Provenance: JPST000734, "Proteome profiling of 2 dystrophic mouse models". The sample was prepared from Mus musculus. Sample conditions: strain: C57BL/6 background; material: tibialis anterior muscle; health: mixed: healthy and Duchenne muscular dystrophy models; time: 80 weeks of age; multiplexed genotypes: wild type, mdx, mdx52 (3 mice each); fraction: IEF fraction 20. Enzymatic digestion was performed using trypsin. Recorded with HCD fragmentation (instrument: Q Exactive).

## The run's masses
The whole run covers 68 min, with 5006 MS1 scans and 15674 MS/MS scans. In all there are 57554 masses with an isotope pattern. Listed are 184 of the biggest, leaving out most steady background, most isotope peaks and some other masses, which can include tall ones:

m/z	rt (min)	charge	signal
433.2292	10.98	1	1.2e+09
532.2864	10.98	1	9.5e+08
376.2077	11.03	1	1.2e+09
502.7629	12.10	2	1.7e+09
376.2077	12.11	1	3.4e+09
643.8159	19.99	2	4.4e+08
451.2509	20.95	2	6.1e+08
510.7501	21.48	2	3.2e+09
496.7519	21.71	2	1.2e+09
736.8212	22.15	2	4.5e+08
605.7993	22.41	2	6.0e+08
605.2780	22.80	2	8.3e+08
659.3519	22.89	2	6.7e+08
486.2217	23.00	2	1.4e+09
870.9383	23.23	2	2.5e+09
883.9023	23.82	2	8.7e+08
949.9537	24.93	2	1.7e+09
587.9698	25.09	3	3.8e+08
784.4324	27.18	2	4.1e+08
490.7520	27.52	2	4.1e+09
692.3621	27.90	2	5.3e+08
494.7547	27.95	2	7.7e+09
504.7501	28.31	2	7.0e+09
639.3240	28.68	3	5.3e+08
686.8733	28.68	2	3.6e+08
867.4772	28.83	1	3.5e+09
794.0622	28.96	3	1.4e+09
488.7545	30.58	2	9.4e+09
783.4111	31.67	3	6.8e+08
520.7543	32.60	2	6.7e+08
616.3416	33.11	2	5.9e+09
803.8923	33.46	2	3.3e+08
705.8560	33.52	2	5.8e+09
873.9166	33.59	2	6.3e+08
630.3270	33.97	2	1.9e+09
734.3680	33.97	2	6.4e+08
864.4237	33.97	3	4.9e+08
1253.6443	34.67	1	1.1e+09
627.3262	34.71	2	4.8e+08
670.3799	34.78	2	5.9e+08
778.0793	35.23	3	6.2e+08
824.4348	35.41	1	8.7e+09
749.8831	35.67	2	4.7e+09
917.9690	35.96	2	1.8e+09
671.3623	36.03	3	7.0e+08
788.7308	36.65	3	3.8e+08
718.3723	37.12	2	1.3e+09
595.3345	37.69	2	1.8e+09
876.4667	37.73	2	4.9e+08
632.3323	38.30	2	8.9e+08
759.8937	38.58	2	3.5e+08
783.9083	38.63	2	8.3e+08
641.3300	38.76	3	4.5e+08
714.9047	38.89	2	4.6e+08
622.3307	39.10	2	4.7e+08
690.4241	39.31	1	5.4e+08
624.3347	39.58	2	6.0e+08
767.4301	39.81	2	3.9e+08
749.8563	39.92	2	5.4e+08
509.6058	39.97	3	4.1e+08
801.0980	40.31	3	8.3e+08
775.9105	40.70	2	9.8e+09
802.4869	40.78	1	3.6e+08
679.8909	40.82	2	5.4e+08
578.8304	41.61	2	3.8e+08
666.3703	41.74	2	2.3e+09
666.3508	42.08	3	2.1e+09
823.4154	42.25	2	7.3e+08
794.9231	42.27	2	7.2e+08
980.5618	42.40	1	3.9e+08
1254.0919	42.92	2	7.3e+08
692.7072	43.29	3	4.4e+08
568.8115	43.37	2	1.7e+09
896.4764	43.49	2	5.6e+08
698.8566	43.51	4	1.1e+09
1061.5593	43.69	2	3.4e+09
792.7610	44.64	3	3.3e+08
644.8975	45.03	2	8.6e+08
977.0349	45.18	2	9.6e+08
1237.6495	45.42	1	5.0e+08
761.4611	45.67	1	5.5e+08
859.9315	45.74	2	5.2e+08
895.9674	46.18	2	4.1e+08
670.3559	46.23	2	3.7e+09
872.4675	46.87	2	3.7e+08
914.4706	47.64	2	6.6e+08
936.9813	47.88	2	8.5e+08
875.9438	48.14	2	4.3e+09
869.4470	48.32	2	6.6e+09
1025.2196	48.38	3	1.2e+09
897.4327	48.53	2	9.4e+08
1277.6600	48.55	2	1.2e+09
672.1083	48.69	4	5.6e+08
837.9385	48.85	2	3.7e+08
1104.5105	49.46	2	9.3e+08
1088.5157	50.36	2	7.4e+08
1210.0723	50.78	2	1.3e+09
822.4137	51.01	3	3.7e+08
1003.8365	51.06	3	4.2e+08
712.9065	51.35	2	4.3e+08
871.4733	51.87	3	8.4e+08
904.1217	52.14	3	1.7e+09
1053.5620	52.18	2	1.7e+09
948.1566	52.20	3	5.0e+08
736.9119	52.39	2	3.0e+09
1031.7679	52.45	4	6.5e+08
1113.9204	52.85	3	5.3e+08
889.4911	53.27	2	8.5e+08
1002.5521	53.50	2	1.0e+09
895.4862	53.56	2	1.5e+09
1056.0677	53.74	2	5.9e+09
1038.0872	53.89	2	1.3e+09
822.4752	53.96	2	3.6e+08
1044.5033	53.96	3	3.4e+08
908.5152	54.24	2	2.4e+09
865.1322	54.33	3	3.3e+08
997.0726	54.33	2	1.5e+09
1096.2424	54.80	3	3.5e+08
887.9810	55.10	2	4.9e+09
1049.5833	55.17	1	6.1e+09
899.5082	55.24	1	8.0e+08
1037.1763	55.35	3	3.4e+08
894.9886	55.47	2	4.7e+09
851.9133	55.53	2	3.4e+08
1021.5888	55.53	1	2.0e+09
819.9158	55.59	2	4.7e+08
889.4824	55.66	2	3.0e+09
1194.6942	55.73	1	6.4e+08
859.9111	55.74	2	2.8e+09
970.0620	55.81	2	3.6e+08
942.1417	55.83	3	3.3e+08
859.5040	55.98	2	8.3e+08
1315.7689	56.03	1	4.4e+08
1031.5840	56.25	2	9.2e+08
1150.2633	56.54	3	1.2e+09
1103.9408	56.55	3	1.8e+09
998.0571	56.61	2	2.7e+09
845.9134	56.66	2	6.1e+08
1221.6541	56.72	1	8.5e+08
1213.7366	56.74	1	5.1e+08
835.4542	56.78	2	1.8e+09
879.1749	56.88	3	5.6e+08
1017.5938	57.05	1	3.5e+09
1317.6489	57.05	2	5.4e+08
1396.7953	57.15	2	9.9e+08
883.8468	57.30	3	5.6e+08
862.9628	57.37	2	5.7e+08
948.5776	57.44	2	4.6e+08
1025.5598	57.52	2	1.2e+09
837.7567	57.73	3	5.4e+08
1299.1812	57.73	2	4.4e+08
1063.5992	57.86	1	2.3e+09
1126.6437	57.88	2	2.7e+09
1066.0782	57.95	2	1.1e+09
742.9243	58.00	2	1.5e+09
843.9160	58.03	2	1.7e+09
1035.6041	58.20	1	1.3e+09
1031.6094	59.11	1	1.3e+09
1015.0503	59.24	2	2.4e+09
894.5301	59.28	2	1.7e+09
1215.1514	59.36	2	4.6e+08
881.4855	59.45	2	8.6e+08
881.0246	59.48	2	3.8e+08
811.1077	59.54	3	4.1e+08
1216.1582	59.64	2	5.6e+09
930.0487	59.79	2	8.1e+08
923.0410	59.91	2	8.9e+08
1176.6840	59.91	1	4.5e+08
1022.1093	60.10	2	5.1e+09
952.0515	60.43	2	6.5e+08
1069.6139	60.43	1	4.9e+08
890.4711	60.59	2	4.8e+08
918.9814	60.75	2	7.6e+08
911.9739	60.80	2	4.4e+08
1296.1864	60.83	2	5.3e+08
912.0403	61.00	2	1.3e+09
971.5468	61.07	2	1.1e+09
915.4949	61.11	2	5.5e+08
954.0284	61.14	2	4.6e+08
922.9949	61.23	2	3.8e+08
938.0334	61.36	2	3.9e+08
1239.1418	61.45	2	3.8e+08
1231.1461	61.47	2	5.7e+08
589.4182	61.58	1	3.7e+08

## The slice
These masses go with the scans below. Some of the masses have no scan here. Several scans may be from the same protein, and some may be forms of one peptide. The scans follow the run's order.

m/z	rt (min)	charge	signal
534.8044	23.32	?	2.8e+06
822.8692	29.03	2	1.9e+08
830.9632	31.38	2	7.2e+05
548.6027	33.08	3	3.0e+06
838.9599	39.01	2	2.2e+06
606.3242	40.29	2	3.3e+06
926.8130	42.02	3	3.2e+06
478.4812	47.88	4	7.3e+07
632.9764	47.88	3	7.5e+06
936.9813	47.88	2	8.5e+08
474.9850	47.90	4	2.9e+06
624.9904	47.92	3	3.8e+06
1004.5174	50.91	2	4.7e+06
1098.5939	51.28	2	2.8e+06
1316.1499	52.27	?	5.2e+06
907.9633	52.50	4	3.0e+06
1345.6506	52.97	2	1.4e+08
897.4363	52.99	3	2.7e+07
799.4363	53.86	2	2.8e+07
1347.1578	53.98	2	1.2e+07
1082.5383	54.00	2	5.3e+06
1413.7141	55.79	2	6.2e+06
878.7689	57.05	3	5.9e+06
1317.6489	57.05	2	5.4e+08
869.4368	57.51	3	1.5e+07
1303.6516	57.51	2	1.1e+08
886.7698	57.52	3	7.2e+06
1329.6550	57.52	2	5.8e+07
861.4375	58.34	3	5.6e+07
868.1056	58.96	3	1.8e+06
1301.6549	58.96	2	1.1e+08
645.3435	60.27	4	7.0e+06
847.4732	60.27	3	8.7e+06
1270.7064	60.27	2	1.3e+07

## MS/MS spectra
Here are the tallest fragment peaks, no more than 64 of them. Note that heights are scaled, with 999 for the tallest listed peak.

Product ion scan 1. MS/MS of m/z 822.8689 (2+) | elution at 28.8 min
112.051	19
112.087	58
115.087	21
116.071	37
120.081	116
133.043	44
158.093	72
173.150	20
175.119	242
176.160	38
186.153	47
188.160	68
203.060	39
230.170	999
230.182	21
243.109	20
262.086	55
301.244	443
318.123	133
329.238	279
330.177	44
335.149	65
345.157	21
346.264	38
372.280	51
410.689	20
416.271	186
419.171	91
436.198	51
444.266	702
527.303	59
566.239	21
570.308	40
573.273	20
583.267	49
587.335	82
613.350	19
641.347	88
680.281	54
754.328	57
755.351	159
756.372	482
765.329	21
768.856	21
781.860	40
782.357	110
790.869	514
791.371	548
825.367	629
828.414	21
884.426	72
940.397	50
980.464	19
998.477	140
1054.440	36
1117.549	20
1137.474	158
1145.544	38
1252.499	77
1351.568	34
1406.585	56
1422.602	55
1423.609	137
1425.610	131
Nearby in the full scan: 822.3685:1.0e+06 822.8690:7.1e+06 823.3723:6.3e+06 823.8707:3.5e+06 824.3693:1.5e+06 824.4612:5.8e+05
Marked peaks:
y1 +R 175.119
y2 +C[+57.0215] 335.149
y3 +T 436.198
y4 +F 583.267
y6 +GN 754.328
y7 +A 825.367
y8 +D 940.397
y9 +N 1054.440
b1 +[+229.1629]-V 329.238
b2 +D 444.266
y1-NH3 158.093
y2-NH3 318.123
y3-NH3 419.171
y4-NH3 566.239
y5-NH3 680.281
y10-CH4SO 1137.474
y11-CH4SO 1252.499
b3-CH4SO 527.303
b4-CH4SO 641.347
b5-CH4SO 756.372
b7-CH4SO 884.426
b8-CH4SO 998.477
b9-CH4SO 1145.544
a1 301.244
a2 416.271
prec-CH4SO^2 790.869
internal-AGN 243.109
internal-M[+15.9949]N 262.086
imm(R-NH3) 112.087
imm(F) 120.081
imm(C(cam)) 133.043
cleaved tag 230.170
prec-CH4SO^2 iso1 791.371
Ranking:
  [+229.1629]-VDM[+15.9949]NDAGNFTC[+57.0215]R (0.99)
Source protein: Titin (Ttn, A2ASS6)

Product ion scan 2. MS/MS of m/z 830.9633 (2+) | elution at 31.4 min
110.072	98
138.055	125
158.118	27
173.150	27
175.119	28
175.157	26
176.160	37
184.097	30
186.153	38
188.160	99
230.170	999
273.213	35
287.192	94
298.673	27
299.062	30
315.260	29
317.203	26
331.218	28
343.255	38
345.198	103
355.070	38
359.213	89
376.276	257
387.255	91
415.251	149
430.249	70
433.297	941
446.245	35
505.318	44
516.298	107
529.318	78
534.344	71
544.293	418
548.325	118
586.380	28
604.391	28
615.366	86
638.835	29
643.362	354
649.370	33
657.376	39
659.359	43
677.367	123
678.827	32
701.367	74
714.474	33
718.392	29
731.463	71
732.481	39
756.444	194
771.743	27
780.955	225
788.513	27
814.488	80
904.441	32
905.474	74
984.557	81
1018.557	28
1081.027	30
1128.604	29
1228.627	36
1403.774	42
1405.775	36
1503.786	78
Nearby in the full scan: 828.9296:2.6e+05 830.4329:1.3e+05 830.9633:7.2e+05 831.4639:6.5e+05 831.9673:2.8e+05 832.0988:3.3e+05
Marked peaks:
y1 +K[+229.1629] 376.276
y2 +G 433.297
y3 +D 548.325
y4 +E 677.367
y5 +K[+100.0160] 905.474
y6 +I 1018.557
b1 +[+229.1629]-G 287.192
b2 +Q 415.251
b3 +E 544.293
b4 +V 643.362
b5 +I 756.444
b6 +K[+100.0160] 984.557
b8 +ED 1228.627
y4-H2O 659.359
a2 387.255
a3 516.298
a4 615.366
cleaved tag 230.170
Ranking:
  [+229.1629]-GQEVIK[+100.0160]EDGK[+229.1629] (0.90)
Source protein: Titin (Ttn, A2ASS6)

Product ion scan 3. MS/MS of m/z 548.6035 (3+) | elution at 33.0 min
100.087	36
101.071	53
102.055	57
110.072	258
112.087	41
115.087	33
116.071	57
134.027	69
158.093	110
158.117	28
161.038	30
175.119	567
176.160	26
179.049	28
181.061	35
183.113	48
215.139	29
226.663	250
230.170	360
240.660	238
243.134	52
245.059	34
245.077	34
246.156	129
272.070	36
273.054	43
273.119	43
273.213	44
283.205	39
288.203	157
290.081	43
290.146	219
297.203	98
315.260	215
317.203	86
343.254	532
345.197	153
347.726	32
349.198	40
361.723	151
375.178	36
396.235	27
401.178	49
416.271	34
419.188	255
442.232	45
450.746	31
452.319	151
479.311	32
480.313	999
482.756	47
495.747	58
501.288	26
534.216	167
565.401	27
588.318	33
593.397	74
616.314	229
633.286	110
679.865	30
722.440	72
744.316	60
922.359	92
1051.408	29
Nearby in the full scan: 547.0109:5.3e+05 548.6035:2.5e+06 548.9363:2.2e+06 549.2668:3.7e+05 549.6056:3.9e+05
Marked peaks:
y1 +R 175.119
y2 +D 290.146
y3 +E 419.188
y4 +D 534.216
y5 +V 633.286
y7 +C[+57.0215]Q[+0.9840] 922.359
y8 +E 1051.408
b1 +[+229.1629]-I 343.254
b2 +H 480.313
b2^2 240.660
b3 +L 593.397
b3^2 297.203
b4 +E 722.440
b4^2 361.723
y1-NH3 158.093
y2-NH3 273.119
y3-H2O 401.178
y6-H2O 744.316
a1 315.260
a2 452.319
a3 565.401
internal-LE-CO 215.139
internal-LE 243.134
internal-DE 245.077
internal-EC[+57.0215]-H2O 272.070
internal-EC[+57.0215] 290.081
imm(E) 102.055
imm(H) 110.072
imm(R-NH3) 112.087
cleaved tag 230.170
Ranking:
  [+229.1629]-IHLEC[+57.0215]Q[+0.9840]VDEDR (0.99)
Source protein: Titin (Ttn, A2ASS6)

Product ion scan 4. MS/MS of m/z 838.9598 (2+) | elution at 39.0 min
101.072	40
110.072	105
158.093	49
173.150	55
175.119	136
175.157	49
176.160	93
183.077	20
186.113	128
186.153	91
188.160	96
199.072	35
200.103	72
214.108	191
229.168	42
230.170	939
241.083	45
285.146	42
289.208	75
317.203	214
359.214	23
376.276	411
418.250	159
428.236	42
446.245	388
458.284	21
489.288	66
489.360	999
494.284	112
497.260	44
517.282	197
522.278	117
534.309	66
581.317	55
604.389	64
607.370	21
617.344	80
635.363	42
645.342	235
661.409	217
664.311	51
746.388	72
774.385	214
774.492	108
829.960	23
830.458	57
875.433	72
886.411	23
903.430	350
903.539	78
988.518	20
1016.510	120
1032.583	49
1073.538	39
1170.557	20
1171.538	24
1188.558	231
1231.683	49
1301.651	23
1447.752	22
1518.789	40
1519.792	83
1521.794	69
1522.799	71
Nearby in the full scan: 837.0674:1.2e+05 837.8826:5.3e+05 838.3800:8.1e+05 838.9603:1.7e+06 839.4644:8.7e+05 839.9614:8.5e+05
Marked peaks:
y1 +K[+229.1629] 376.276
y2 +L 489.360
y3 +D 604.389
y4 +G 661.409
y5 +I 774.492
y6 +E 903.539
y7 +E 1032.583
y9 +AQ 1231.683
b1 +[+229.1629]-S 317.203
b2 +E 446.245
b3 +A 517.282
b4 +Q 645.342
b5 +E 774.385
b6 +E 903.430
b7 +I 1016.510
b8 +G 1073.538
b9 +D 1188.558
b10 +L 1301.651
b2-H2O 428.236
b9-H2O 1170.557
b9-NH3 1171.538
a1 289.208
a2 418.250
a3 489.288
a4 617.344
a5 746.388
a6 875.433
a7 988.518
prec-H2O^2 829.960
internal-AQ 200.103
imm(Q) 101.072
cleaved tag 230.170
Ranking:
  [+229.1629]-SEAQEEIGDLK[+229.1629] (0.99)
Source protein: Cytospin-A (Specc1l, Q2KN98)

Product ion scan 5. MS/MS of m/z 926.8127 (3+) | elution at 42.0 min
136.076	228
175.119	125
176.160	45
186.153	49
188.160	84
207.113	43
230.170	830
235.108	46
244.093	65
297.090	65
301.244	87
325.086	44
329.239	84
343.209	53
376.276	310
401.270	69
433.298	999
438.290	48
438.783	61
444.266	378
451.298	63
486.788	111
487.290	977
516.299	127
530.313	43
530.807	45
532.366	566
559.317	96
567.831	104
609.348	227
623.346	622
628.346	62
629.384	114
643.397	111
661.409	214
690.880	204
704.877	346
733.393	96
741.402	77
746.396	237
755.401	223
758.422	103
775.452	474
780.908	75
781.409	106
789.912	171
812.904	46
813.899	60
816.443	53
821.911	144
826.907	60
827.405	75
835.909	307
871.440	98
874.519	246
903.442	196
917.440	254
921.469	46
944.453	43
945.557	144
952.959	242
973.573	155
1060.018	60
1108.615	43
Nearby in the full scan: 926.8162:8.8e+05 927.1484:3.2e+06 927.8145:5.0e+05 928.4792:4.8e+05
Marked peaks: -
Ranking: no reliable match

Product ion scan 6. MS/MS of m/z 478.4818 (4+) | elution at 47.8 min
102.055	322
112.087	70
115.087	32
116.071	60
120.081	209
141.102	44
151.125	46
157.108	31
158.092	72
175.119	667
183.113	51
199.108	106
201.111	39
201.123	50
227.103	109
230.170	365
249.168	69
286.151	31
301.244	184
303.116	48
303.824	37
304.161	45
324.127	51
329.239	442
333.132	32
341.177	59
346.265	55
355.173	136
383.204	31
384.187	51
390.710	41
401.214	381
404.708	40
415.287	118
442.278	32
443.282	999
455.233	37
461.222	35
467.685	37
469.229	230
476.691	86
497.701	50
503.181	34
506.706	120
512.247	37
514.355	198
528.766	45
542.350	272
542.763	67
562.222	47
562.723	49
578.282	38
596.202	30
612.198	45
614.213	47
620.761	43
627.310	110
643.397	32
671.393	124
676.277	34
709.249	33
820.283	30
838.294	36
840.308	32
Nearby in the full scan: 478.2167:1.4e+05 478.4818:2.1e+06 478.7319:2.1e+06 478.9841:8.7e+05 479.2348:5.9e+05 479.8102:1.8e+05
Marked peaks: -
Ranking: none found

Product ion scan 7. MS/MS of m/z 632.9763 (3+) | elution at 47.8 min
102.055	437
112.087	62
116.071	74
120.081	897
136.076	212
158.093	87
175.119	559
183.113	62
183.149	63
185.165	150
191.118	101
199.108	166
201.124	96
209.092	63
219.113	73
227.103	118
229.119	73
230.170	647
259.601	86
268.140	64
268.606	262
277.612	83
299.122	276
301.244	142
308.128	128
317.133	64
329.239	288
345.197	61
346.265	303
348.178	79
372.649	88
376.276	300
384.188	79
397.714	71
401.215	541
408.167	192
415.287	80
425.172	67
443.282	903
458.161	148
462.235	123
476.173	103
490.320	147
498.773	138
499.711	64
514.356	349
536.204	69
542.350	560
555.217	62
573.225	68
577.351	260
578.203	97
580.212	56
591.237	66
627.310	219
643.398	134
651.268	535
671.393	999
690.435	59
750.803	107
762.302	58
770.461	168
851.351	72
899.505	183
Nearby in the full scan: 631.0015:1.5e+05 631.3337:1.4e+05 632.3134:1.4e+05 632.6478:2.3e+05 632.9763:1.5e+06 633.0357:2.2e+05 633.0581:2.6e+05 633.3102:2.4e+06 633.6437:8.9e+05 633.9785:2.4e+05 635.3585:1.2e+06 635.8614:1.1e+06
Marked peaks:
y1 +R 175.119
y3 +PE 401.215
y4^2 +E[+23.9581] 277.612
y5 +P 651.268
y7 +AE 851.351
y8^2 +F 499.711
b1 +[+229.1629]-V 329.239
b2 +N 443.282
b3 +V 542.350
b4 +E 671.393
b5 +V 770.461
b6 +E 899.505
y1-NH3 158.093
y3-NH3 384.188
y4-H2O 536.204
y4-H2O^2 268.606
y5-H2O^2 317.133
y6-H2O 762.302
a1 301.244
a2 415.287
a3 514.356
a4 643.398
internal-FA-CO 191.118
internal-EP-CO 199.108
internal-VE-CO 201.124
internal-EP-H2O 209.092
internal-FA 219.113
internal-EP 227.103
internal-VE 229.119
imm(E) 102.055
imm(R-NH3) 112.087
imm(F) 120.081
cleaved tag 230.170
Ranking:
  [+229.1629]-VNVEVEFAEPEPER, carrying an aluminium ion in place of three protons (+23.958 Da) at an undetermined site (0.90)
Source protein: Titin (Ttn, A2ASS6)

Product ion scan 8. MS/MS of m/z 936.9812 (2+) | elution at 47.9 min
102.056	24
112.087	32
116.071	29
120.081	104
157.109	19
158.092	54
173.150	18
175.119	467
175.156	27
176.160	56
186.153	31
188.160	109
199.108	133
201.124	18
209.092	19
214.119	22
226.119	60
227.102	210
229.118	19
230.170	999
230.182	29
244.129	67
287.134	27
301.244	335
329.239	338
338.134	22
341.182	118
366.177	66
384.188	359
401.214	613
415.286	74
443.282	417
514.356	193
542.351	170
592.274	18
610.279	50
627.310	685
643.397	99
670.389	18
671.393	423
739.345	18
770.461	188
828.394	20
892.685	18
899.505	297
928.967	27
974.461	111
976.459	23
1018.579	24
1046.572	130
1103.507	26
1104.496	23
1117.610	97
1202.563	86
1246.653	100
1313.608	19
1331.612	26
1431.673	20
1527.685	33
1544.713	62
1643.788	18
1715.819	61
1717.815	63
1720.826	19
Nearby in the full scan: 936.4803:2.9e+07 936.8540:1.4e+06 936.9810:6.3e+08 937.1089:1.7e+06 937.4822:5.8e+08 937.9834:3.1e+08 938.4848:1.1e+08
Compared with scan 7, this peptide measures about 23.96 Da lighter. Recurring here: scan 7's b1, b2, b3, b4, b5, b6, y1 and y3. Shifted by that mass: scan 7's y5 to 627.310.
Marked peaks:
y1 +R 175.119
y3 +PE 401.214
y5 +PE 627.310
y8 +FAE 974.461
y9 +E 1103.507
y10 +V 1202.563
y11 +E 1331.612
y13 +NV 1544.713
b1 +[+229.1629]-V 329.239
b2 +N 443.282
b3 +V 542.351
b4 +E 671.393
b5 +V 770.461
b6 +E 899.505
b7 +F 1046.572
b8 +A 1117.610
b9 +E 1246.653
y1-H2O 157.109
y1-NH3 158.092
y2-NH3 287.134
y3-NH3 384.188
y5-NH3 610.279
y11-H2O 1313.608
y13-NH3 1527.685
a1 301.244
a2 415.286
a3 514.356
a4 643.397
a7 1018.579
internal-EP-CO 199.108
internal-VE-CO 201.124
internal-EP-H2O 209.092
internal-NV 214.119
internal-EP 227.102
internal-VE 229.118
imm(E) 102.056
imm(R-NH3) 112.087
imm(F) 120.081
cleaved tag 230.170
Ranking:
  [+229.1629]-VNVEVEFAEPEPER (0.99)
Source protein: Titin (Ttn, A2ASS6)

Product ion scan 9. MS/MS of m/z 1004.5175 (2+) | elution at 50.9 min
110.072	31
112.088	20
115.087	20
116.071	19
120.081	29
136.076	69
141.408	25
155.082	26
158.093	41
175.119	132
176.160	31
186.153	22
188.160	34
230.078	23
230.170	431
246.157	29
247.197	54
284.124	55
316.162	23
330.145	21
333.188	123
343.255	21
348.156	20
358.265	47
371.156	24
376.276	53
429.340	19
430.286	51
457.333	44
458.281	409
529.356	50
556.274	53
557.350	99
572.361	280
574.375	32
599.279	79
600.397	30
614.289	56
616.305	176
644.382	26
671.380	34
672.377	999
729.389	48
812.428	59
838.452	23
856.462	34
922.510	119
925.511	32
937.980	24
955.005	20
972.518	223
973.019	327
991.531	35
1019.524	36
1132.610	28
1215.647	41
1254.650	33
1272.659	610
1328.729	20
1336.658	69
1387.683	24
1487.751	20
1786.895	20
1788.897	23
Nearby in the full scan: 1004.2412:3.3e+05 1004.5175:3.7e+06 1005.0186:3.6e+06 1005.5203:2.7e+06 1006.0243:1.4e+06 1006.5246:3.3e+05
Marked peaks:
y1 +R 175.119
y2 +A 246.157
y3 +S 333.188
y6 +PGE 616.305
y7 +L 729.389
y12 1336.658
b1 +[+229.1629]-K[+100.0160] 458.281
b2 +V 557.350
b3 +D 672.377
b5 +PS 856.462
b6 +Y 1019.524
b7 +L 1132.610
y1-NH3 158.093
y3-NH3 316.162
y6-NH3 599.279
y8-CH4SO 812.428
y9-CH4SO 925.511
y12-CH4SO 1272.659
y13-CH4SO 1387.683
b5-H2O 838.452
b8-CH4SO 1215.647
b9-CH4SO 1328.729
a1 430.286
a2 529.356
a3 644.382
a6 991.531
prec-CH4SO^2 972.518
internal-PG 155.082
internal-PGE 284.124
internal-PSY-H2O 330.145
internal-PSY 348.156
internal-PGES 371.156
imm(R-NH3) 112.088
imm(Y) 136.076
cleaved tag 230.170
prec-CH4SO^2 iso1 973.019
Ranking:
  [+229.1629]-K[+100.0160]VDPSYLM[+15.9949]LPGESAR (0.90)
Source protein: Titin (Ttn, A2ASS6)

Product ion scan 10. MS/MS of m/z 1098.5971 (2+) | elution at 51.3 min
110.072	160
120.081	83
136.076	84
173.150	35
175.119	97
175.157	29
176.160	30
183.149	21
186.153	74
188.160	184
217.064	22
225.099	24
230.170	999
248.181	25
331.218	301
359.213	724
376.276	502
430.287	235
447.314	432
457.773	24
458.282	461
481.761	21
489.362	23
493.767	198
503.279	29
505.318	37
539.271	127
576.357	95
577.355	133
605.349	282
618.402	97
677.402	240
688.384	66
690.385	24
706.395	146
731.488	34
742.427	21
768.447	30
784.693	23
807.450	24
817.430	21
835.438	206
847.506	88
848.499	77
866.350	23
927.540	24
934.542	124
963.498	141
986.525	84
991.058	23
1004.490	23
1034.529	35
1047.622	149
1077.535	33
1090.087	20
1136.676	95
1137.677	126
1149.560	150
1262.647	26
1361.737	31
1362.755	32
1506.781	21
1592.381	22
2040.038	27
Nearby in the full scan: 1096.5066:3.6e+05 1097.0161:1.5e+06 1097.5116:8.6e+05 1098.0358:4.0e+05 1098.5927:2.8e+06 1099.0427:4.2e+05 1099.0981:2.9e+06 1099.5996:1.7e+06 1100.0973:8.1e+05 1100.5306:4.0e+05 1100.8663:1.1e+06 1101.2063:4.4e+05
Marked peaks:
y1 +K[+229.1629] 376.276
y2 +A 447.314
y3 +E 576.357
y4 +T 677.402
y6 +GI 847.506
y7 +S 934.542
y8 +L 1047.622
y11 +QAD 1361.737
b1 +[+229.1629]-E 359.213
b2 +V 458.282
b3 +F 605.349
b4 +T 706.395
b5 +E 835.438
b6 +Q 963.498
b7 +A 1034.529
b8 +D 1149.560
b9 +L 1262.647
b4-H2O 688.384
b5-H2O 817.430
a1 331.218
a2 430.287
a3 577.355
prec-NH3^2 1090.087
imm(F) 120.081
cleaved tag 230.170
Ranking:
  [+229.1629]-EVFTEQADLSGITEAK[+229.1629] (0.99)
Source protein: Serine (or cysteine) peptidase inhibitor, clade A, member 3K (Serpina3k, A0A0R4J0I1)

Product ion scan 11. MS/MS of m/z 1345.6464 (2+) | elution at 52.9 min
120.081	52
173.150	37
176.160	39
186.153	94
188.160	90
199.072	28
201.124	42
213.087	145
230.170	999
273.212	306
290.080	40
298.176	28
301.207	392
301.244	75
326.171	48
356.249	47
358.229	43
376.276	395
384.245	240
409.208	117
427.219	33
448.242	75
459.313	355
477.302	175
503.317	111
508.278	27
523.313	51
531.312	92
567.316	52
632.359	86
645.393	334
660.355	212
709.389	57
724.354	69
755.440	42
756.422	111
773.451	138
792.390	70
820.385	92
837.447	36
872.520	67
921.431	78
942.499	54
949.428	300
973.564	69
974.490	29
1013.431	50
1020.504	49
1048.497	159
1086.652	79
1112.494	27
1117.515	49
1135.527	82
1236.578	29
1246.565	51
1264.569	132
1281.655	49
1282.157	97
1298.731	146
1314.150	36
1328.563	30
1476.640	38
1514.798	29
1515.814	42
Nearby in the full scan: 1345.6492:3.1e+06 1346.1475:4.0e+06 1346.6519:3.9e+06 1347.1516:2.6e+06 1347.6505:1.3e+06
Marked peaks:
y1 +K[+229.1629] 376.276
y2 +M[+15.9949] 523.313
y3 +W 709.389
y4 +Q 837.447
y15^2 1048.497
b1 +[+229.1629]-A 301.207
b2 +M[+15.9949] 448.242
b4 +FE 724.354
b6 +C[+57.0215]E 1013.431
b7 +V 1112.494
b9 +SE 1328.563
y2-CH4SO 459.313
y3-CH4SO 645.393
y4-CH4SO 773.451
y5-CH4SO 872.520
y6-CH4SO 973.564
y7-CH4SO 1086.652
y9-CH4SO 1298.731
y11-CH4SO 1514.798
b2-CH4SO 384.245
b3-CH4SO 531.312
b4-CH4SO 660.355
b5-CH4SO 820.385
b6-CH4SO 949.428
b8-CH4SO 1135.527
b9-CH4SO 1264.569
a1 273.212
a3 567.316
internal-PDI 326.171
internal-PDIT 427.219
imm(F) 120.081
cleaved tag 230.170
y11-CH4SO iso1 1515.814
Ranking:
  [+229.1629]-AM[+15.9949]FEC[+57.0215]EVSEPDITVQWM[+15.9949]K[+229.1629] (0.99)
Source protein: Titin (Ttn, A2ASS6)

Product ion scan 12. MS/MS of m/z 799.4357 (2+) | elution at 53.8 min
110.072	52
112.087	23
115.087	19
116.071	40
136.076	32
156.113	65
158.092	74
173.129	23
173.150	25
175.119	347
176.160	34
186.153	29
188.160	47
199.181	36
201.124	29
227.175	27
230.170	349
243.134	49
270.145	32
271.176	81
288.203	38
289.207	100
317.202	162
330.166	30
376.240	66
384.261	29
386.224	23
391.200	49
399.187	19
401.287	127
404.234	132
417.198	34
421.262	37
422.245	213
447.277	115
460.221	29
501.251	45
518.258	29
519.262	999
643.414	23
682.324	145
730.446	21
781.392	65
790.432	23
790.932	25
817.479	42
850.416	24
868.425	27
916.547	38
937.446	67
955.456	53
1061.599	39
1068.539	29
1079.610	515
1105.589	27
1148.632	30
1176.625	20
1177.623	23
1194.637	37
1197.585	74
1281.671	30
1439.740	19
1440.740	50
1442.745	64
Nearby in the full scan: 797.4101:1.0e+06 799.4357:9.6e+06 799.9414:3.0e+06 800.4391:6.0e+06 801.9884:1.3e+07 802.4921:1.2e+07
Marked peaks:
y1 +R 175.119
y2 +L 288.203
y3 +I 401.287
y5 +LE 643.414
y6 +S 730.446
y7 +S 817.479
y8 +V 916.547
y9 +Y 1079.610
y10 +N[+0.9840] 1194.637
y11 +S 1281.671
b1 +[+229.1629]-S 317.202
b2 +S 404.234
b3 +N[+0.9840] 519.262
b4 +Y 682.324
b5 +V 781.392
b6 +S 868.425
b7 +S 955.456
b8 +L 1068.539
b9 +E 1197.585
y1-NH3 158.092
y2-NH3 271.176
y3-NH3 384.261
y9-H2O 1061.599
y10-H2O 1176.625
b2-H2O 386.224
b3-H2O 501.251
b6-H2O 850.416
b7-H2O 937.446
a1 289.207
a2 376.240
prec-H2O^2 790.432
internal-SL-CO 173.129
internal-IL-CO 199.181
internal-SL 201.124
internal-IL 227.175
internal-LE 243.134
internal-SLE 330.166
internal-SSLE 417.198
imm(R-NH3) 112.087
imm(Y) 136.076
cleaved tag 230.170
prec-H2O^2 iso1 790.932
y10-H2O iso1 1177.623
Ranking:
  [+229.1629]-SSN[+0.9840]YVSSLEILR (0.99)
Source protein: Titin (Ttn, A2ASS6)

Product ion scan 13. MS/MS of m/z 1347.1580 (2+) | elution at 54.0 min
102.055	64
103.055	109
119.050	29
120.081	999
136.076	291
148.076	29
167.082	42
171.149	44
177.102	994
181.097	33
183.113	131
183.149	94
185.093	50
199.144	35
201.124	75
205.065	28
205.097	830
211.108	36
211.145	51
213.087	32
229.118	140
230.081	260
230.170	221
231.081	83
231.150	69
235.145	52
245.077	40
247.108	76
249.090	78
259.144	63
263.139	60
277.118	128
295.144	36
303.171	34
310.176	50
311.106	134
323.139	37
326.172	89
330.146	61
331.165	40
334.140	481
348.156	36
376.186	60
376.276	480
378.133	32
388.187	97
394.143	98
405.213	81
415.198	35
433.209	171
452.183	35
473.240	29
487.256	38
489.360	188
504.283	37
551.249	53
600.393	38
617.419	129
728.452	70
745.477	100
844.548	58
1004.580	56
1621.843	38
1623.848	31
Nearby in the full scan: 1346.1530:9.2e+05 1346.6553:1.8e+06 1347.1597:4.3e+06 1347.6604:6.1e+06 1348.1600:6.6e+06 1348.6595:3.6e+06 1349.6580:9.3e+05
Marked peaks:
y1 +K[+229.1629] 376.276
y2 +L 489.360
y3 +Q 617.419
y4 +Q 745.477
y5 +V 844.548
y6 +C[+57.0215] 1004.580
y11 1621.843
b2 +GF 205.097
b3 +E 334.140
b4 +V 433.209
y3-NH3 600.393
y4-NH3 728.452
b4-H2O 415.198
a2 177.102
a4 405.213
internal-VV-CO 171.149
internal-PI-CO 183.149
internal-VV 199.144
internal-EV-CO 201.124
internal-EV-H2O 211.108
internal-PI 211.145
internal-EV 229.118
internal-M[+15.9949]T-H2O 231.081
internal-VY-CO 235.145
internal-DE 245.077
internal-M[+15.9949]T 249.090
internal-VY 263.139
internal-FE 277.118
internal-YM[+15.9949] 311.106
internal-PID 326.172
internal-FEV 376.186
internal-M[+15.9949]TE 378.133
imm(E) 102.055
imm(F) 120.081
imm(Y) 136.076
cleaved tag 230.170
Ranking:
  GFEVVYM[+15.9949]TEPIDEYC[+57.0215]VQQLK[+229.1629] (0.98)
Source protein: Heat shock protein HSP 90-beta (Hsp90ab1, P11499)

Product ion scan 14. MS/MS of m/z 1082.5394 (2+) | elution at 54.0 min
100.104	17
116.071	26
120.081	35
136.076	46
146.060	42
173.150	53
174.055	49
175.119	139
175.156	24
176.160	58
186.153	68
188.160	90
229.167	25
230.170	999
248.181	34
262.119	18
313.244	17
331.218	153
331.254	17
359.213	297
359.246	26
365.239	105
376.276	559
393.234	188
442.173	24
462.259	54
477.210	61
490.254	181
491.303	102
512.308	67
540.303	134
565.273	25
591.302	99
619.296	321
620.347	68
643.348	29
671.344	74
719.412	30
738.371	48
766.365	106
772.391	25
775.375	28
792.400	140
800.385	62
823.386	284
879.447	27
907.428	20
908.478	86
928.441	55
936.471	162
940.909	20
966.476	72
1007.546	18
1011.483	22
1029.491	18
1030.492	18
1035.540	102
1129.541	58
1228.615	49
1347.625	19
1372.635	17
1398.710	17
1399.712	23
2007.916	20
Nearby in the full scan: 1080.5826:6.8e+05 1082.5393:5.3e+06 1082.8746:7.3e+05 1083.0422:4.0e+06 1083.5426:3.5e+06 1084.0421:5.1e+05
Marked peaks:
y1 +K[+229.1629] 376.276
y2 +D 491.303
y3 +E 620.347
y4 +V 719.412
y5 +C[+57.0215] 879.447
y6 +S 966.476
y7 +Y 1129.541
y7^2 565.273
y8 +V 1228.615
y9^2 +I 671.344
y10 +G 1398.710
b1 +[+229.1629]-E 359.213
b2 +M 490.254
b3 +E 619.296
b4 +F 766.365
b5 +G 823.386
b6 +I 936.471
b7 +V 1035.540
y1-NH3 359.246
a1 331.218
a2 462.259
a3 591.302
a4 738.371
a6 908.478
a7 1007.546
imm(F) 120.081
imm(Y) 136.076
cleaved tag 230.170
y10 iso1 1399.712
Ranking:
  [+229.1629]-EMEFGIVYSC[+57.0215]VEDK[+229.1629] (0.99)
Source protein: Inositol monophosphatase 1 (Impa1, O55023)

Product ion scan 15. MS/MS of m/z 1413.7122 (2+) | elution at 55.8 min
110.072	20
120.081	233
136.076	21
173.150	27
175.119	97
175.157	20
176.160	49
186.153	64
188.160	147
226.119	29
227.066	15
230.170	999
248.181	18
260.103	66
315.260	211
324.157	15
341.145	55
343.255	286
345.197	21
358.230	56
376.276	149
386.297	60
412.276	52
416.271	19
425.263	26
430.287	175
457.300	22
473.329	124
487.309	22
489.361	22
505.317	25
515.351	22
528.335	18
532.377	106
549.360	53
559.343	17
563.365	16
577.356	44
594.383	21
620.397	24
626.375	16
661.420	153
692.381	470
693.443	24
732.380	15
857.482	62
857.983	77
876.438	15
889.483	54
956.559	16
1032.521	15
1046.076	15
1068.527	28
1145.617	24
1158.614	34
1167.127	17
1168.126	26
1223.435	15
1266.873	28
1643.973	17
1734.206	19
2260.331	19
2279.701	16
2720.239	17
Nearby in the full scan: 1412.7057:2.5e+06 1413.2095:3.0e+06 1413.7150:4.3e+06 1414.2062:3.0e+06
Marked peaks:
y1 +R 175.119
y2 +K[+229.1629] 532.377
y3 +E 661.420
b1 +[+229.1629]-I 343.255
b2 +S 430.287
b3 +F 577.356
b4 +D 692.381
b7 +PQD 1032.521
y2-NH3 515.351
b2-H2O 412.276
b3-H2O 559.343
a1 315.260
a3 549.360
internal-PQ 226.119
internal-DPQ 341.145
internal-EK[+229.1629] 487.309
imm(F) 120.081
imm(Y) 136.076
cleaved tag 230.170
Ranking:
  [+229.1629]-ISFDPQDTFESEFYLDEK[+229.1629]R at M+2 (0.90)
Source protein: Serine (or cysteine) peptidase inhibitor, clade A, member 3K (Serpina3k, A0A0R4J0I1) (or a close relative)

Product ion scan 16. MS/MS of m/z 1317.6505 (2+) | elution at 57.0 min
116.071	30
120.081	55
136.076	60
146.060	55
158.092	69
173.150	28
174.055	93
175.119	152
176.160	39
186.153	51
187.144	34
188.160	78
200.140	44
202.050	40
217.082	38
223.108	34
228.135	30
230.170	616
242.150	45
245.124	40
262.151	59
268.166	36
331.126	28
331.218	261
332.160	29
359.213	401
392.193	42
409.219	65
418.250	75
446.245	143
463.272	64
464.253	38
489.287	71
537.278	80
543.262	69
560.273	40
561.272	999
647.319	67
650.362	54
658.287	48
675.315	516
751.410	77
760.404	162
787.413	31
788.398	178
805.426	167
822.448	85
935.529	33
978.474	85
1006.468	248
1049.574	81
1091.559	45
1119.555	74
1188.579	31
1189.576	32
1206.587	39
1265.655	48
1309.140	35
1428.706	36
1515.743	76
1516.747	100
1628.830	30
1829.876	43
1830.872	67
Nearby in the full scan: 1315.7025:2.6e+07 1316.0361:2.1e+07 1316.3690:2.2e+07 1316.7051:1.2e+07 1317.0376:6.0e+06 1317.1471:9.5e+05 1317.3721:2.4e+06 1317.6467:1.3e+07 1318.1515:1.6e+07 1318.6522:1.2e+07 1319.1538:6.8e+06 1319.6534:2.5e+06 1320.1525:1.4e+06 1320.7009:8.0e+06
Marked peaks:
y1 +R 175.119
y2 +S 262.151
y3 +F 409.219
y4 +Q 537.278
y5 +L 650.362
y6 +T 751.410
y7 +A 822.448
y8 +I 935.529
y9 +N 1049.574
y11 +SE 1265.655
y12 +Y 1428.706
y13 +S 1515.743
y14 +I 1628.830
b1 +[+229.1629]-E 359.213
b2 +S 446.245
b3 +D 561.272
b4 +N 675.315
b5 +I 788.398
b6 +W[+31.9898] 1006.468
b7 +I 1119.555
b8 +S 1206.587
y1-NH3 158.092
y2-NH3 245.124
y3-NH3 392.193
y7-NH3 805.426
y15-NH3 1829.876
b3-H2O 543.262
b4-NH3 658.287
b8-H2O 1188.579
a1 331.218
a2 418.250
a4 647.319
a5 760.404
a6 978.474
a7 1091.559
prec-NH3^2 1309.140
internal-NI-CO 200.140
internal-SE 217.082
internal-NI 228.135
internal-LQ 242.150
internal-SEN 331.126
internal-IW[+31.9898] 332.160
imm(F) 120.081
imm(Y) 136.076
cleaved tag 230.170
b8-H2O iso1 1189.576
y13 iso1 1516.747
y15-NH3 iso1 1830.872
Ranking:
  [+229.1629]-ESDNIW[+31.9898]ISYSENIATLQFSR (0.90)
Source protein: Titin (Ttn, A2ASS6)

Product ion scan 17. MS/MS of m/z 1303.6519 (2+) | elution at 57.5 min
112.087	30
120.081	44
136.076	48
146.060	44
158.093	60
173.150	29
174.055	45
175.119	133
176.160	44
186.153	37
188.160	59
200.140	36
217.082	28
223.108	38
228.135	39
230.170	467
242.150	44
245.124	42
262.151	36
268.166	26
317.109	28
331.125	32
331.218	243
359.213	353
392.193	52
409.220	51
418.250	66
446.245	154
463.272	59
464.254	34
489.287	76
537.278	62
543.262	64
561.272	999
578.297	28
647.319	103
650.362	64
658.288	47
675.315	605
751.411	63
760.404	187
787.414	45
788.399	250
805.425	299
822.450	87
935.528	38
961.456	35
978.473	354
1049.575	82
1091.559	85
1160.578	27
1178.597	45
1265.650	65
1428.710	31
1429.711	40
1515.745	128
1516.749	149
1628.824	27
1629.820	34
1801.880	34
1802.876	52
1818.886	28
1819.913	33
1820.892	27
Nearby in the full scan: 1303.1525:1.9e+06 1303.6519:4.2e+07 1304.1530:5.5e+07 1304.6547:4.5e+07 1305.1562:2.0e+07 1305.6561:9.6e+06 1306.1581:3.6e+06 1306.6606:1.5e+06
Compared with scan 16, the neutral mass is about 28.00 Da lighter. Shared peaks include scan 16's y5, y6, y7, y8, y9, y11, y13 and y14. Shifted by that mass: scan 16's b6 to 978.473, b7 to 1091.559, b8 to 1178.597.
Marked peaks:
y1 +R 175.119
y2 +S 262.151
y3 +F 409.220
y4 +Q 537.278
y5 +L 650.362
y6 +T 751.411
y7 +A 822.450
y8 +I 935.528
y9 +N 1049.575
y11 +SE 1265.650
y13 +SY 1515.745
y14 +I 1628.824
b1 +[+229.1629]-E 359.213
b2 +S 446.245
b3 +D 561.272
b4 +N 675.315
b5 +I 788.399
b6 +W[+3.9949] 978.473
b7 +I 1091.559
b8 +S 1178.597
y1-NH3 158.093
y2-NH3 245.124
y3-NH3 392.193
y7-NH3 805.425
y15-NH3 1801.880
b3-H2O 543.262
b4-NH3 658.288
b6-NH3 961.456
b8-H2O 1160.578
a1 331.218
a2 418.250
a4 647.319
a5 760.404
internal-NI-CO 200.140
internal-SE 217.082
internal-NI 228.135
internal-LQ 242.150
internal-SDN 317.109
internal-SEN 331.125
imm(R-NH3) 112.087
imm(F) 120.081
imm(Y) 136.076
cleaved tag 230.170
y13 iso1 1516.749
y14 iso1 1629.820
y15-NH3 iso1 1802.876
Ranking:
  [+229.1629]-ESDNIW[+3.9949]ISYSENIATLQFSR (0.90)
Source protein: Titin (Ttn, A2ASS6)

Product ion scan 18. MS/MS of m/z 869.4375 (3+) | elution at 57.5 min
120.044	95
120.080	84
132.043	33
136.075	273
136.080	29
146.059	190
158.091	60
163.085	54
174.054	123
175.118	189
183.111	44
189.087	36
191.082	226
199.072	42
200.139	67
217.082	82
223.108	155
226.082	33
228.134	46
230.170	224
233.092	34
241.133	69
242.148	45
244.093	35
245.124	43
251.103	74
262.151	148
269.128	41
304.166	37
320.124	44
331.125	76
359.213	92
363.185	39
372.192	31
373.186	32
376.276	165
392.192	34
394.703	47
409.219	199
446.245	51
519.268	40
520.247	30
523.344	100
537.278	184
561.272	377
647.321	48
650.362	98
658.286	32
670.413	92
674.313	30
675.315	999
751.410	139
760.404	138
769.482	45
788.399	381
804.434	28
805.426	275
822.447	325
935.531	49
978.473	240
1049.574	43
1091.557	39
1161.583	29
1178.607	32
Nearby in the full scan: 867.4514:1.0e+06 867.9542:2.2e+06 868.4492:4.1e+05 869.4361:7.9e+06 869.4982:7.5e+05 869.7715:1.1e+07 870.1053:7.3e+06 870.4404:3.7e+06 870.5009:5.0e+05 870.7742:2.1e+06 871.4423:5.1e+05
The same neutral mass as scan 17, in a different charge state and at about the same time. The peaks in common include scan 17's y2, y3, y4, y5, y6, y7, y8 and y9.
Marked peaks:
y1 +R 175.118
y2 +S 262.151
y3 +F 409.219
y4 +Q 537.278
y5 +L 650.362
y6 +T 751.410
y7 +A 822.447
y8 +I 935.531
y9 +N 1049.574
b1 +[+229.1629]-E 359.213
b2 +S 446.245
b3 +D 561.272
b4 +N 675.315
b5 +I 788.399
b6 +W[+3.9949] 978.473
b7 +I 1091.557
y1-NH3 158.091
y2-NH3 245.124
y3-NH3 392.192
y4-H2O 519.268
y4-NH3 520.247
y7-H2O 804.434
y7-NH3 805.426
b4-NH3 658.286
a4 647.321
a5 760.404
internal-SE-CO 189.087
internal-SE-H2O 199.072
internal-NI-CO 200.139
internal-SE 217.082
internal-SY-CO 223.108
internal-EN-H2O 226.082
internal-NI 228.134
internal-SY-H2O 233.092
internal-LQ 242.148
internal-EN 244.093
internal-SY 251.103
internal-IW[+3.9949] 304.166
internal-SEN 331.125
imm(F) 120.080
imm(Y) 136.075
cleaved tag 230.170
Ranking:
  [+229.1629]-ESDNIW[+3.9949]ISYSENIATLQFSR (0.90)
Source protein: Titin (Ttn, A2ASS6)

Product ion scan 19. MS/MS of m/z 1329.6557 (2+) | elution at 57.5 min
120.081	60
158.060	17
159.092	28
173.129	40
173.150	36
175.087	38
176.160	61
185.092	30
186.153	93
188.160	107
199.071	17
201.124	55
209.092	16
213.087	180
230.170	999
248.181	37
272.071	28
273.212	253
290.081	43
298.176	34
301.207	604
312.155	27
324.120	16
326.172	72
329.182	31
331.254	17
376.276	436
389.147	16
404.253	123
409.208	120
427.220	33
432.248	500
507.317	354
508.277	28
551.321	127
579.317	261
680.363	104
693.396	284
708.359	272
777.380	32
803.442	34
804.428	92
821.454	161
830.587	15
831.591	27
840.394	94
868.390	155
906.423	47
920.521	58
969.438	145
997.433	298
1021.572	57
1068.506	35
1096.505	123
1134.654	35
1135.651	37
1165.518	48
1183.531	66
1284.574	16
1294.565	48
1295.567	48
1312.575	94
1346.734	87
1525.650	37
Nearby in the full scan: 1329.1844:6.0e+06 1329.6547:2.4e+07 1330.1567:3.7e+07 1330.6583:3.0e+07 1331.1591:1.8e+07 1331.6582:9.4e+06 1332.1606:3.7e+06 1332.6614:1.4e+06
Marked peaks:
y1 +K[+229.1629] 376.276
y2 +M 507.317
y3 +W 693.396
y4 +Q 821.454
y5 +V 920.521
y6 +T 1021.572
y7 +I 1134.654
y9 +PD 1346.734
b1 +[+229.1629]-A 301.207
b2 +M 432.248
b3 +F 579.317
b4 +E 708.359
b5 +C[+57.0215] 868.390
b6 +E 997.433
b7 +V 1096.505
b8 +S 1183.531
b9 +E 1312.575
y4-H2O 803.442
y4-NH3 804.428
b8-H2O 1165.518
b9-H2O 1294.565
a1 273.212
a2 404.253
a3 551.321
a4 680.363
a5 840.394
a6 969.438
a7 1068.506
a9 1284.574
internal-TV-CO 173.129
internal-PD-CO 185.092
internal-TV 201.124
internal-PD 213.087
internal-EC[+57.0215]-H2O 272.071
internal-EC[+57.0215] 290.081
internal-PDI 326.172
internal-TVQ 329.182
internal-C[+57.0215]EV 389.147
internal-PDIT 427.220
imm(F) 120.081
imm(W) 159.092
cleaved tag 230.170
y7 iso1 1135.651
b9-H2O iso1 1295.567
Ranking:
  [+229.1629]-AMFEC[+57.0215]EVSEPDITVQWMK[+229.1629] (0.99)
Source protein: Titin (Ttn, A2ASS6)

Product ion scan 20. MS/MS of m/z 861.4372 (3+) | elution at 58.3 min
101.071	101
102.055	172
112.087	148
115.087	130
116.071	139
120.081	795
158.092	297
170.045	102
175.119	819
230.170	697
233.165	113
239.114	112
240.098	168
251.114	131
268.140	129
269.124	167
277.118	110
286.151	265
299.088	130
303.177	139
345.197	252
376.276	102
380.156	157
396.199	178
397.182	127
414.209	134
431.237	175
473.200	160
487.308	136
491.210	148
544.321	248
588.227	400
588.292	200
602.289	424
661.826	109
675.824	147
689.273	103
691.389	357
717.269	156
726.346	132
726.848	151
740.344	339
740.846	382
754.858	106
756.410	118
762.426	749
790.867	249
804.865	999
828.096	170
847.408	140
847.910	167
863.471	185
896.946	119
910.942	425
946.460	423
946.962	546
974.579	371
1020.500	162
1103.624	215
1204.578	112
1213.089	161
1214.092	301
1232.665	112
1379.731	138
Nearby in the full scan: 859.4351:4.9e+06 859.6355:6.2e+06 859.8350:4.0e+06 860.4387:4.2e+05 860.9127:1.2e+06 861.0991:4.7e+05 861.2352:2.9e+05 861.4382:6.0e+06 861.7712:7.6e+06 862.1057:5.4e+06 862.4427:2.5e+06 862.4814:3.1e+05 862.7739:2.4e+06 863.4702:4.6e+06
Marked peaks:
y1 +R 175.119
y2 +Q 303.177
y3 +Q 431.237
y4 +I 544.321
y5 +F 691.389
y6 +A 762.426
y8 +LV 974.579
y9 +E 1103.624
y10 +E 1232.665
y11 +F 1379.731
b7^2 602.289
b8^2 +F 675.824
b9^2 +E 740.344
b10^2 +E 804.865
b12^2 +LV 910.942
b13^2 +A 946.460
y1-NH3 158.092
y2-NH3 286.151
y3-NH3 414.209
internal-EF 277.118
imm(Q) 101.071
imm(E) 102.055
imm(R-NH3) 112.087
imm(F) 120.081
cleaved tag 230.170
b9^2 iso1 740.846
b13^2 iso1 946.962
Ranking:
  [+229.1629]-SERDEK[+100.0160]EFEELVAFIQQR (0.90)
Source protein: Titin (Ttn, A2ASS6)

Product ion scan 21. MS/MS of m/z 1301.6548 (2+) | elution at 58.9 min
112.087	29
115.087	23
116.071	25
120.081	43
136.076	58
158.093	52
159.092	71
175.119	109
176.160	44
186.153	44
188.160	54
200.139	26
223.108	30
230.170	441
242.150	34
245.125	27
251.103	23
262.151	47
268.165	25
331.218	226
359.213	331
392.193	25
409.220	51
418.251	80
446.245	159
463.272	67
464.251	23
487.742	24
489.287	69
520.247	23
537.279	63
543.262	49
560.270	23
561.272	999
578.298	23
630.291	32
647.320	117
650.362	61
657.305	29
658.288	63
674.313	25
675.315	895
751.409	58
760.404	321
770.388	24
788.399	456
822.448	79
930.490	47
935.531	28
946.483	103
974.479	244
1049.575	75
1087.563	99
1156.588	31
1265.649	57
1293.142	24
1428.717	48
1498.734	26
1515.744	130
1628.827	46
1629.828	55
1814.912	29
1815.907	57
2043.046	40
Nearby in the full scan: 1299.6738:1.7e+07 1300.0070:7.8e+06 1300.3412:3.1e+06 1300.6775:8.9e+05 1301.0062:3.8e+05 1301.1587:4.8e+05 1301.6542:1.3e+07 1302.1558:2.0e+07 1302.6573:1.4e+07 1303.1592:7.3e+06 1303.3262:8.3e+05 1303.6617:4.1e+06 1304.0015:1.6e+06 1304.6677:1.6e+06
Against scan 17, this peptide measures about 3.99 Da lighter. Recurring here: that scan's y5, y6, y7, y8, y9, y11, y13 and y14. Shifted by that mass: scan 17's b6 to 974.479, b7 to 1087.563.
Marked peaks:
y1 +R 175.119
y2 +S 262.151
y3 +F 409.220
y4 +Q 537.279
y5 +L 650.362
y6 +T 751.409
y7 +A 822.448
y8 +I 935.531
y9 +N 1049.575
y11 +SE 1265.649
y12 +Y 1428.717
y13 +S 1515.744
y14 +I 1628.827
y15 +W 1814.912
b1 +[+229.1629]-E 359.213
b2 +S 446.245
b3 +D 561.272
b4 +N 675.315
b5 +I 788.399
b6 +W 974.479
b7 +I 1087.563
y1-NH3 158.093
y2-NH3 245.125
y3-NH3 392.193
y4-NH3 520.247
b3-H2O 543.262
b4-H2O 657.305
b4-NH3 658.288
b5-H2O 770.388
b8-H2O 1156.588
a1 331.218
a2 418.251
a4 647.320
a5 760.404
a6 946.483
prec-NH3^2 1293.142
internal-SY-CO 223.108
internal-LQ 242.150
internal-SY 251.103
imm(R-NH3) 112.087
imm(F) 120.081
imm(Y) 136.076
imm(W) 159.092
cleaved tag 230.170
y14 iso1 1629.828
y15 iso1 1815.907
Ranking:
  [+229.1629]-ESDNIWISYSENIATLQFSR (0.99)
Source protein: Titin (Ttn, A2ASS6)

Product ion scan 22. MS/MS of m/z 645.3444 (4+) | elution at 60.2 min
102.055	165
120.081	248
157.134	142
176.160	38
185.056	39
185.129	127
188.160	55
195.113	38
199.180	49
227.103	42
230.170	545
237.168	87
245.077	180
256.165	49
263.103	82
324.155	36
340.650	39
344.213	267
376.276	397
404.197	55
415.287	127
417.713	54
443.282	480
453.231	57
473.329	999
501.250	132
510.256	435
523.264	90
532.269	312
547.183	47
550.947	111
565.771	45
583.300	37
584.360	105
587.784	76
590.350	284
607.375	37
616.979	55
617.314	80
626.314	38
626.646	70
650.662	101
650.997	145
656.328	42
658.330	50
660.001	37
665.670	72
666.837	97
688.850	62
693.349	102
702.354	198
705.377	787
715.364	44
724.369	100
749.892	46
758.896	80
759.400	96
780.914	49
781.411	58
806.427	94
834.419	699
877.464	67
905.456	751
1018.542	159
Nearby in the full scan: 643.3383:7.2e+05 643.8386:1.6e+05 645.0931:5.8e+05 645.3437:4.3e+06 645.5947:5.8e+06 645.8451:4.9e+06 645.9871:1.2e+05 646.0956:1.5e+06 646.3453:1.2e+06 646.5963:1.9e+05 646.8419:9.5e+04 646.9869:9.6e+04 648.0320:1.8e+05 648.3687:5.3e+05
Marked peaks:
y1 +K[+229.1629] 376.276
y2 +P 473.329
y2^2 237.168
y7^2 532.269
y10^2 +ALE 688.850
y11^2 +A 724.369
y12^2 +L 780.914
b1 +[+229.1629]-N 344.213
b2 +V 443.282
b3 +F 590.350
b4 +D 705.377
b5 +E 834.419
b6 +A 905.456
b7 +I 1018.542
y3-NH3 584.360
y7-H2O^2 523.264
y8-H2O^2 587.784
y11-H2O^2 715.364
a2 415.287
a5 806.427
a6 877.464
internal-AI-CO 157.134
internal-AI 185.129
internal-PP 195.113
internal-EP 227.103
internal-DE 245.077
internal-LAA 256.165
internal-FD 263.103
internal-EPP 324.155
imm(E) 102.055
imm(F) 120.081
cleaved tag 230.170
y12^2 iso1 781.411
Ranking:
  [+229.1629]-NVFDEAILAALEPPETQPK[+229.1629] and a potassium ion in place of a proton (+37.956 Da), position not fixed by the fragments (0.90)
Source protein: Isoform 1 of Cell division control protein 42 homolog (Cdc42, P60766-1)

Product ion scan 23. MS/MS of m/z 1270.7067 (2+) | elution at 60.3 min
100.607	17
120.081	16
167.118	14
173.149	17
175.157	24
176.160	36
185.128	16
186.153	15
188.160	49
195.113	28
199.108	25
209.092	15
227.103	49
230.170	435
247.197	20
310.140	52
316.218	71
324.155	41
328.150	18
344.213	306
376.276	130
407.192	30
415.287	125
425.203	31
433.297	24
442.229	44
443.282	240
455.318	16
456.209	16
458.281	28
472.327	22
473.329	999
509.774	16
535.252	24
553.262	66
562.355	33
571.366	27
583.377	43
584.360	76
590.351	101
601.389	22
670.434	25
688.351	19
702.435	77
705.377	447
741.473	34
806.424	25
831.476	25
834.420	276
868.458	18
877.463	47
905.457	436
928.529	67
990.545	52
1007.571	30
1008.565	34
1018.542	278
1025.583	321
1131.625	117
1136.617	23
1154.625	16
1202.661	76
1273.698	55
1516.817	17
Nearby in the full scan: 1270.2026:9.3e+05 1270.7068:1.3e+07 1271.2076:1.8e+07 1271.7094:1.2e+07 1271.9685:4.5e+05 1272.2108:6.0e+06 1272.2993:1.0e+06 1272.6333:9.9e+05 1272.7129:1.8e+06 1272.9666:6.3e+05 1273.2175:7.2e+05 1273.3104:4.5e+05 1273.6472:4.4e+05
Relative to scan 22, this peptide measures about 37.95 Da lighter. Shared peaks include scan 22's b2, b3, b4, b5, b6, b7, y1 and y2.
Marked peaks:
y1 +K[+229.1629] 376.276
y2 +P 473.329
y3 +Q 601.389
y4 +T 702.435
y5 +E 831.476
y6 +P 928.529
y7 +P 1025.583
y8 +E 1154.625
b1 +[+229.1629]-N 344.213
b2 +V 443.282
b3 +F 590.351
b4 +D 705.377
b5 +E 834.420
b6 +A 905.457
b7 +I 1018.542
b8 +L 1131.625
b9 +A 1202.661
b10 +A 1273.698
y2-H2O 455.318
y3-H2O 583.377
y3-NH3 584.360
y7-H2O 1007.571
y7-NH3 1008.565
y8-H2O 1136.617
b4-NH3 688.351
a1 316.218
a2 415.287
a3 562.355
a5 806.424
a6 877.463
a7 990.545
internal-PP-CO 167.118
internal-AI 185.128
internal-PP 195.113
internal-EP-CO 199.108
internal-EP-H2O 209.092
internal-EP 227.103
internal-PET-H2O 310.140
internal-EPP 324.155
internal-PET 328.150
internal-PPET 425.203
internal-PETQ 456.209
internal-PPETQ 553.262
imm(F) 120.081
cleaved tag 230.170
Ranking:
  [+229.1629]-NVFDEAILAALEPPETQPK[+229.1629] (0.99)
Source protein: Isoform 1 of Cell division control protein 42 homolog (Cdc42, P60766-1)

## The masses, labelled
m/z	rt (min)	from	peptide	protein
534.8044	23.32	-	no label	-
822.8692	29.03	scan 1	[+229.1629]-VDM[+15.9949]NDAGNFTC[+57.0215]R	Ttn
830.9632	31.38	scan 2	[+229.1629]-GQEVIK[+100.0160]EDGK[+229.1629]	Ttn
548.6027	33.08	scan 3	[+229.1629]-IHLEC[+57.0215]Q[+0.9840]VDEDR	Ttn
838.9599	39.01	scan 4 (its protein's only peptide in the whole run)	[+229.1629]-SEAQEEIGDLK[+229.1629]	Specc1l (rests on one peptide)
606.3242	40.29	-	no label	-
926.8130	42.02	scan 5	no label	-
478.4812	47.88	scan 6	no label	-
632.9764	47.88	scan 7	[+229.1629]-VNVEVEFAEPEPER + an aluminium ion in place of three protons (+23.958 Da) (site open)	Ttn
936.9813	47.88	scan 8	[+229.1629]-VNVEVEFAEPEPER	Ttn
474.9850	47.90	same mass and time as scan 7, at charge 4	[+229.1629]-VNVEVEFAEPEPER plus an aluminium ion in place of three protons (+23.958 Da), site not determined	Ttn
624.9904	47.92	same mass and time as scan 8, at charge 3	[+229.1629]-VNVEVEFAEPEPER	Ttn
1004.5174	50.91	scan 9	[+229.1629]-K[+100.0160]VDPSYLM[+15.9949]LPGESAR	Ttn
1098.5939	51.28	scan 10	[+229.1629]-EVFTEQADLSGITEAK[+229.1629]	Serpina3k
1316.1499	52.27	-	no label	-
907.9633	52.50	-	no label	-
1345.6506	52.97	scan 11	[+229.1629]-AM[+15.9949]FEC[+57.0215]EVSEPDITVQWM[+15.9949]K[+229.1629]	Ttn
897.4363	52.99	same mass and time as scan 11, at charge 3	[+229.1629]-AM[+15.9949]FEC[+57.0215]EVSEPDITVQWM[+15.9949]K[+229.1629]	Ttn
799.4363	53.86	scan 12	[+229.1629]-SSN[+0.9840]YVSSLEILR	Ttn
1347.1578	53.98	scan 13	GFEVVYM[+15.9949]TEPIDEYC[+57.0215]VQQLK[+229.1629]	Hsp90ab1
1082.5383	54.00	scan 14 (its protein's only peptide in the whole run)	[+229.1629]-EMEFGIVYSC[+57.0215]VEDK[+229.1629]	Impa1 (rests on one peptide)
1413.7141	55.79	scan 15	[+229.1629]-ISFDPQDTFESEFYLDEK[+229.1629]R at M+2	Serpina3k (or a close relative)
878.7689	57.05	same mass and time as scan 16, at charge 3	[+229.1629]-ESDNIW[+31.9898]ISYSENIATLQFSR	Ttn
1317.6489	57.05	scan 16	[+229.1629]-ESDNIW[+31.9898]ISYSENIATLQFSR	Ttn
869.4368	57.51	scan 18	[+229.1629]-ESDNIW[+3.9949]ISYSENIATLQFSR	Ttn
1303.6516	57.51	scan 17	[+229.1629]-ESDNIW[+3.9949]ISYSENIATLQFSR	Ttn
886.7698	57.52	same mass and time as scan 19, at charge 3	[+229.1629]-AMFEC[+57.0215]EVSEPDITVQWMK[+229.1629]	Ttn
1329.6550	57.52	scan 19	[+229.1629]-AMFEC[+57.0215]EVSEPDITVQWMK[+229.1629]	Ttn
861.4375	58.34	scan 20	[+229.1629]-SERDEK[+100.0160]EFEELVAFIQQR	Ttn
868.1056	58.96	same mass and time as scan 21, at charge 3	[+229.1629]-ESDNIWISYSENIATLQFSR	Ttn
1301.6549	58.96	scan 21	[+229.1629]-ESDNIWISYSENIATLQFSR	Ttn
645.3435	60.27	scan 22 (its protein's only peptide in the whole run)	[+229.1629]-NVFDEAILAALEPPETQPK[+229.1629] plus a potassium ion in place of a proton (+37.956 Da), site not determined	Cdc42 (rests on one peptide)
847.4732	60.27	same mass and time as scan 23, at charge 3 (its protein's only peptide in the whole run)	[+229.1629]-NVFDEAILAALEPPETQPK[+229.1629]	Cdc42 (rests on one peptide)
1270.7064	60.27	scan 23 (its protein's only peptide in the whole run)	[+229.1629]-NVFDEAILAALEPPETQPK[+229.1629]	Cdc42 (rests on one peptide)

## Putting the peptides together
- Scans 1, 2, 3, 7, 8, 9, 11, 12, 16, 17, 18, 19, 20 and 21: 9 peptides of Titin (Ttn, A2ASS6). These scans cover residues 1651-1664, 3081-3098, 4394-4405, 4549-4559, 4630-4644, 4848-4857, 5063-5074, 8423-8442 and 9520-9537 of its 35213 residues.
- Scans 10 and 15: 2 peptides of Serine (or cysteine) peptidase inhibitor, clade A, member 3K (Serpina3k, A0A0R4J0I1). These scans cover residues 218-236 and 335-350 of its 418 residues. 1 of the peptides could also come from a close relative.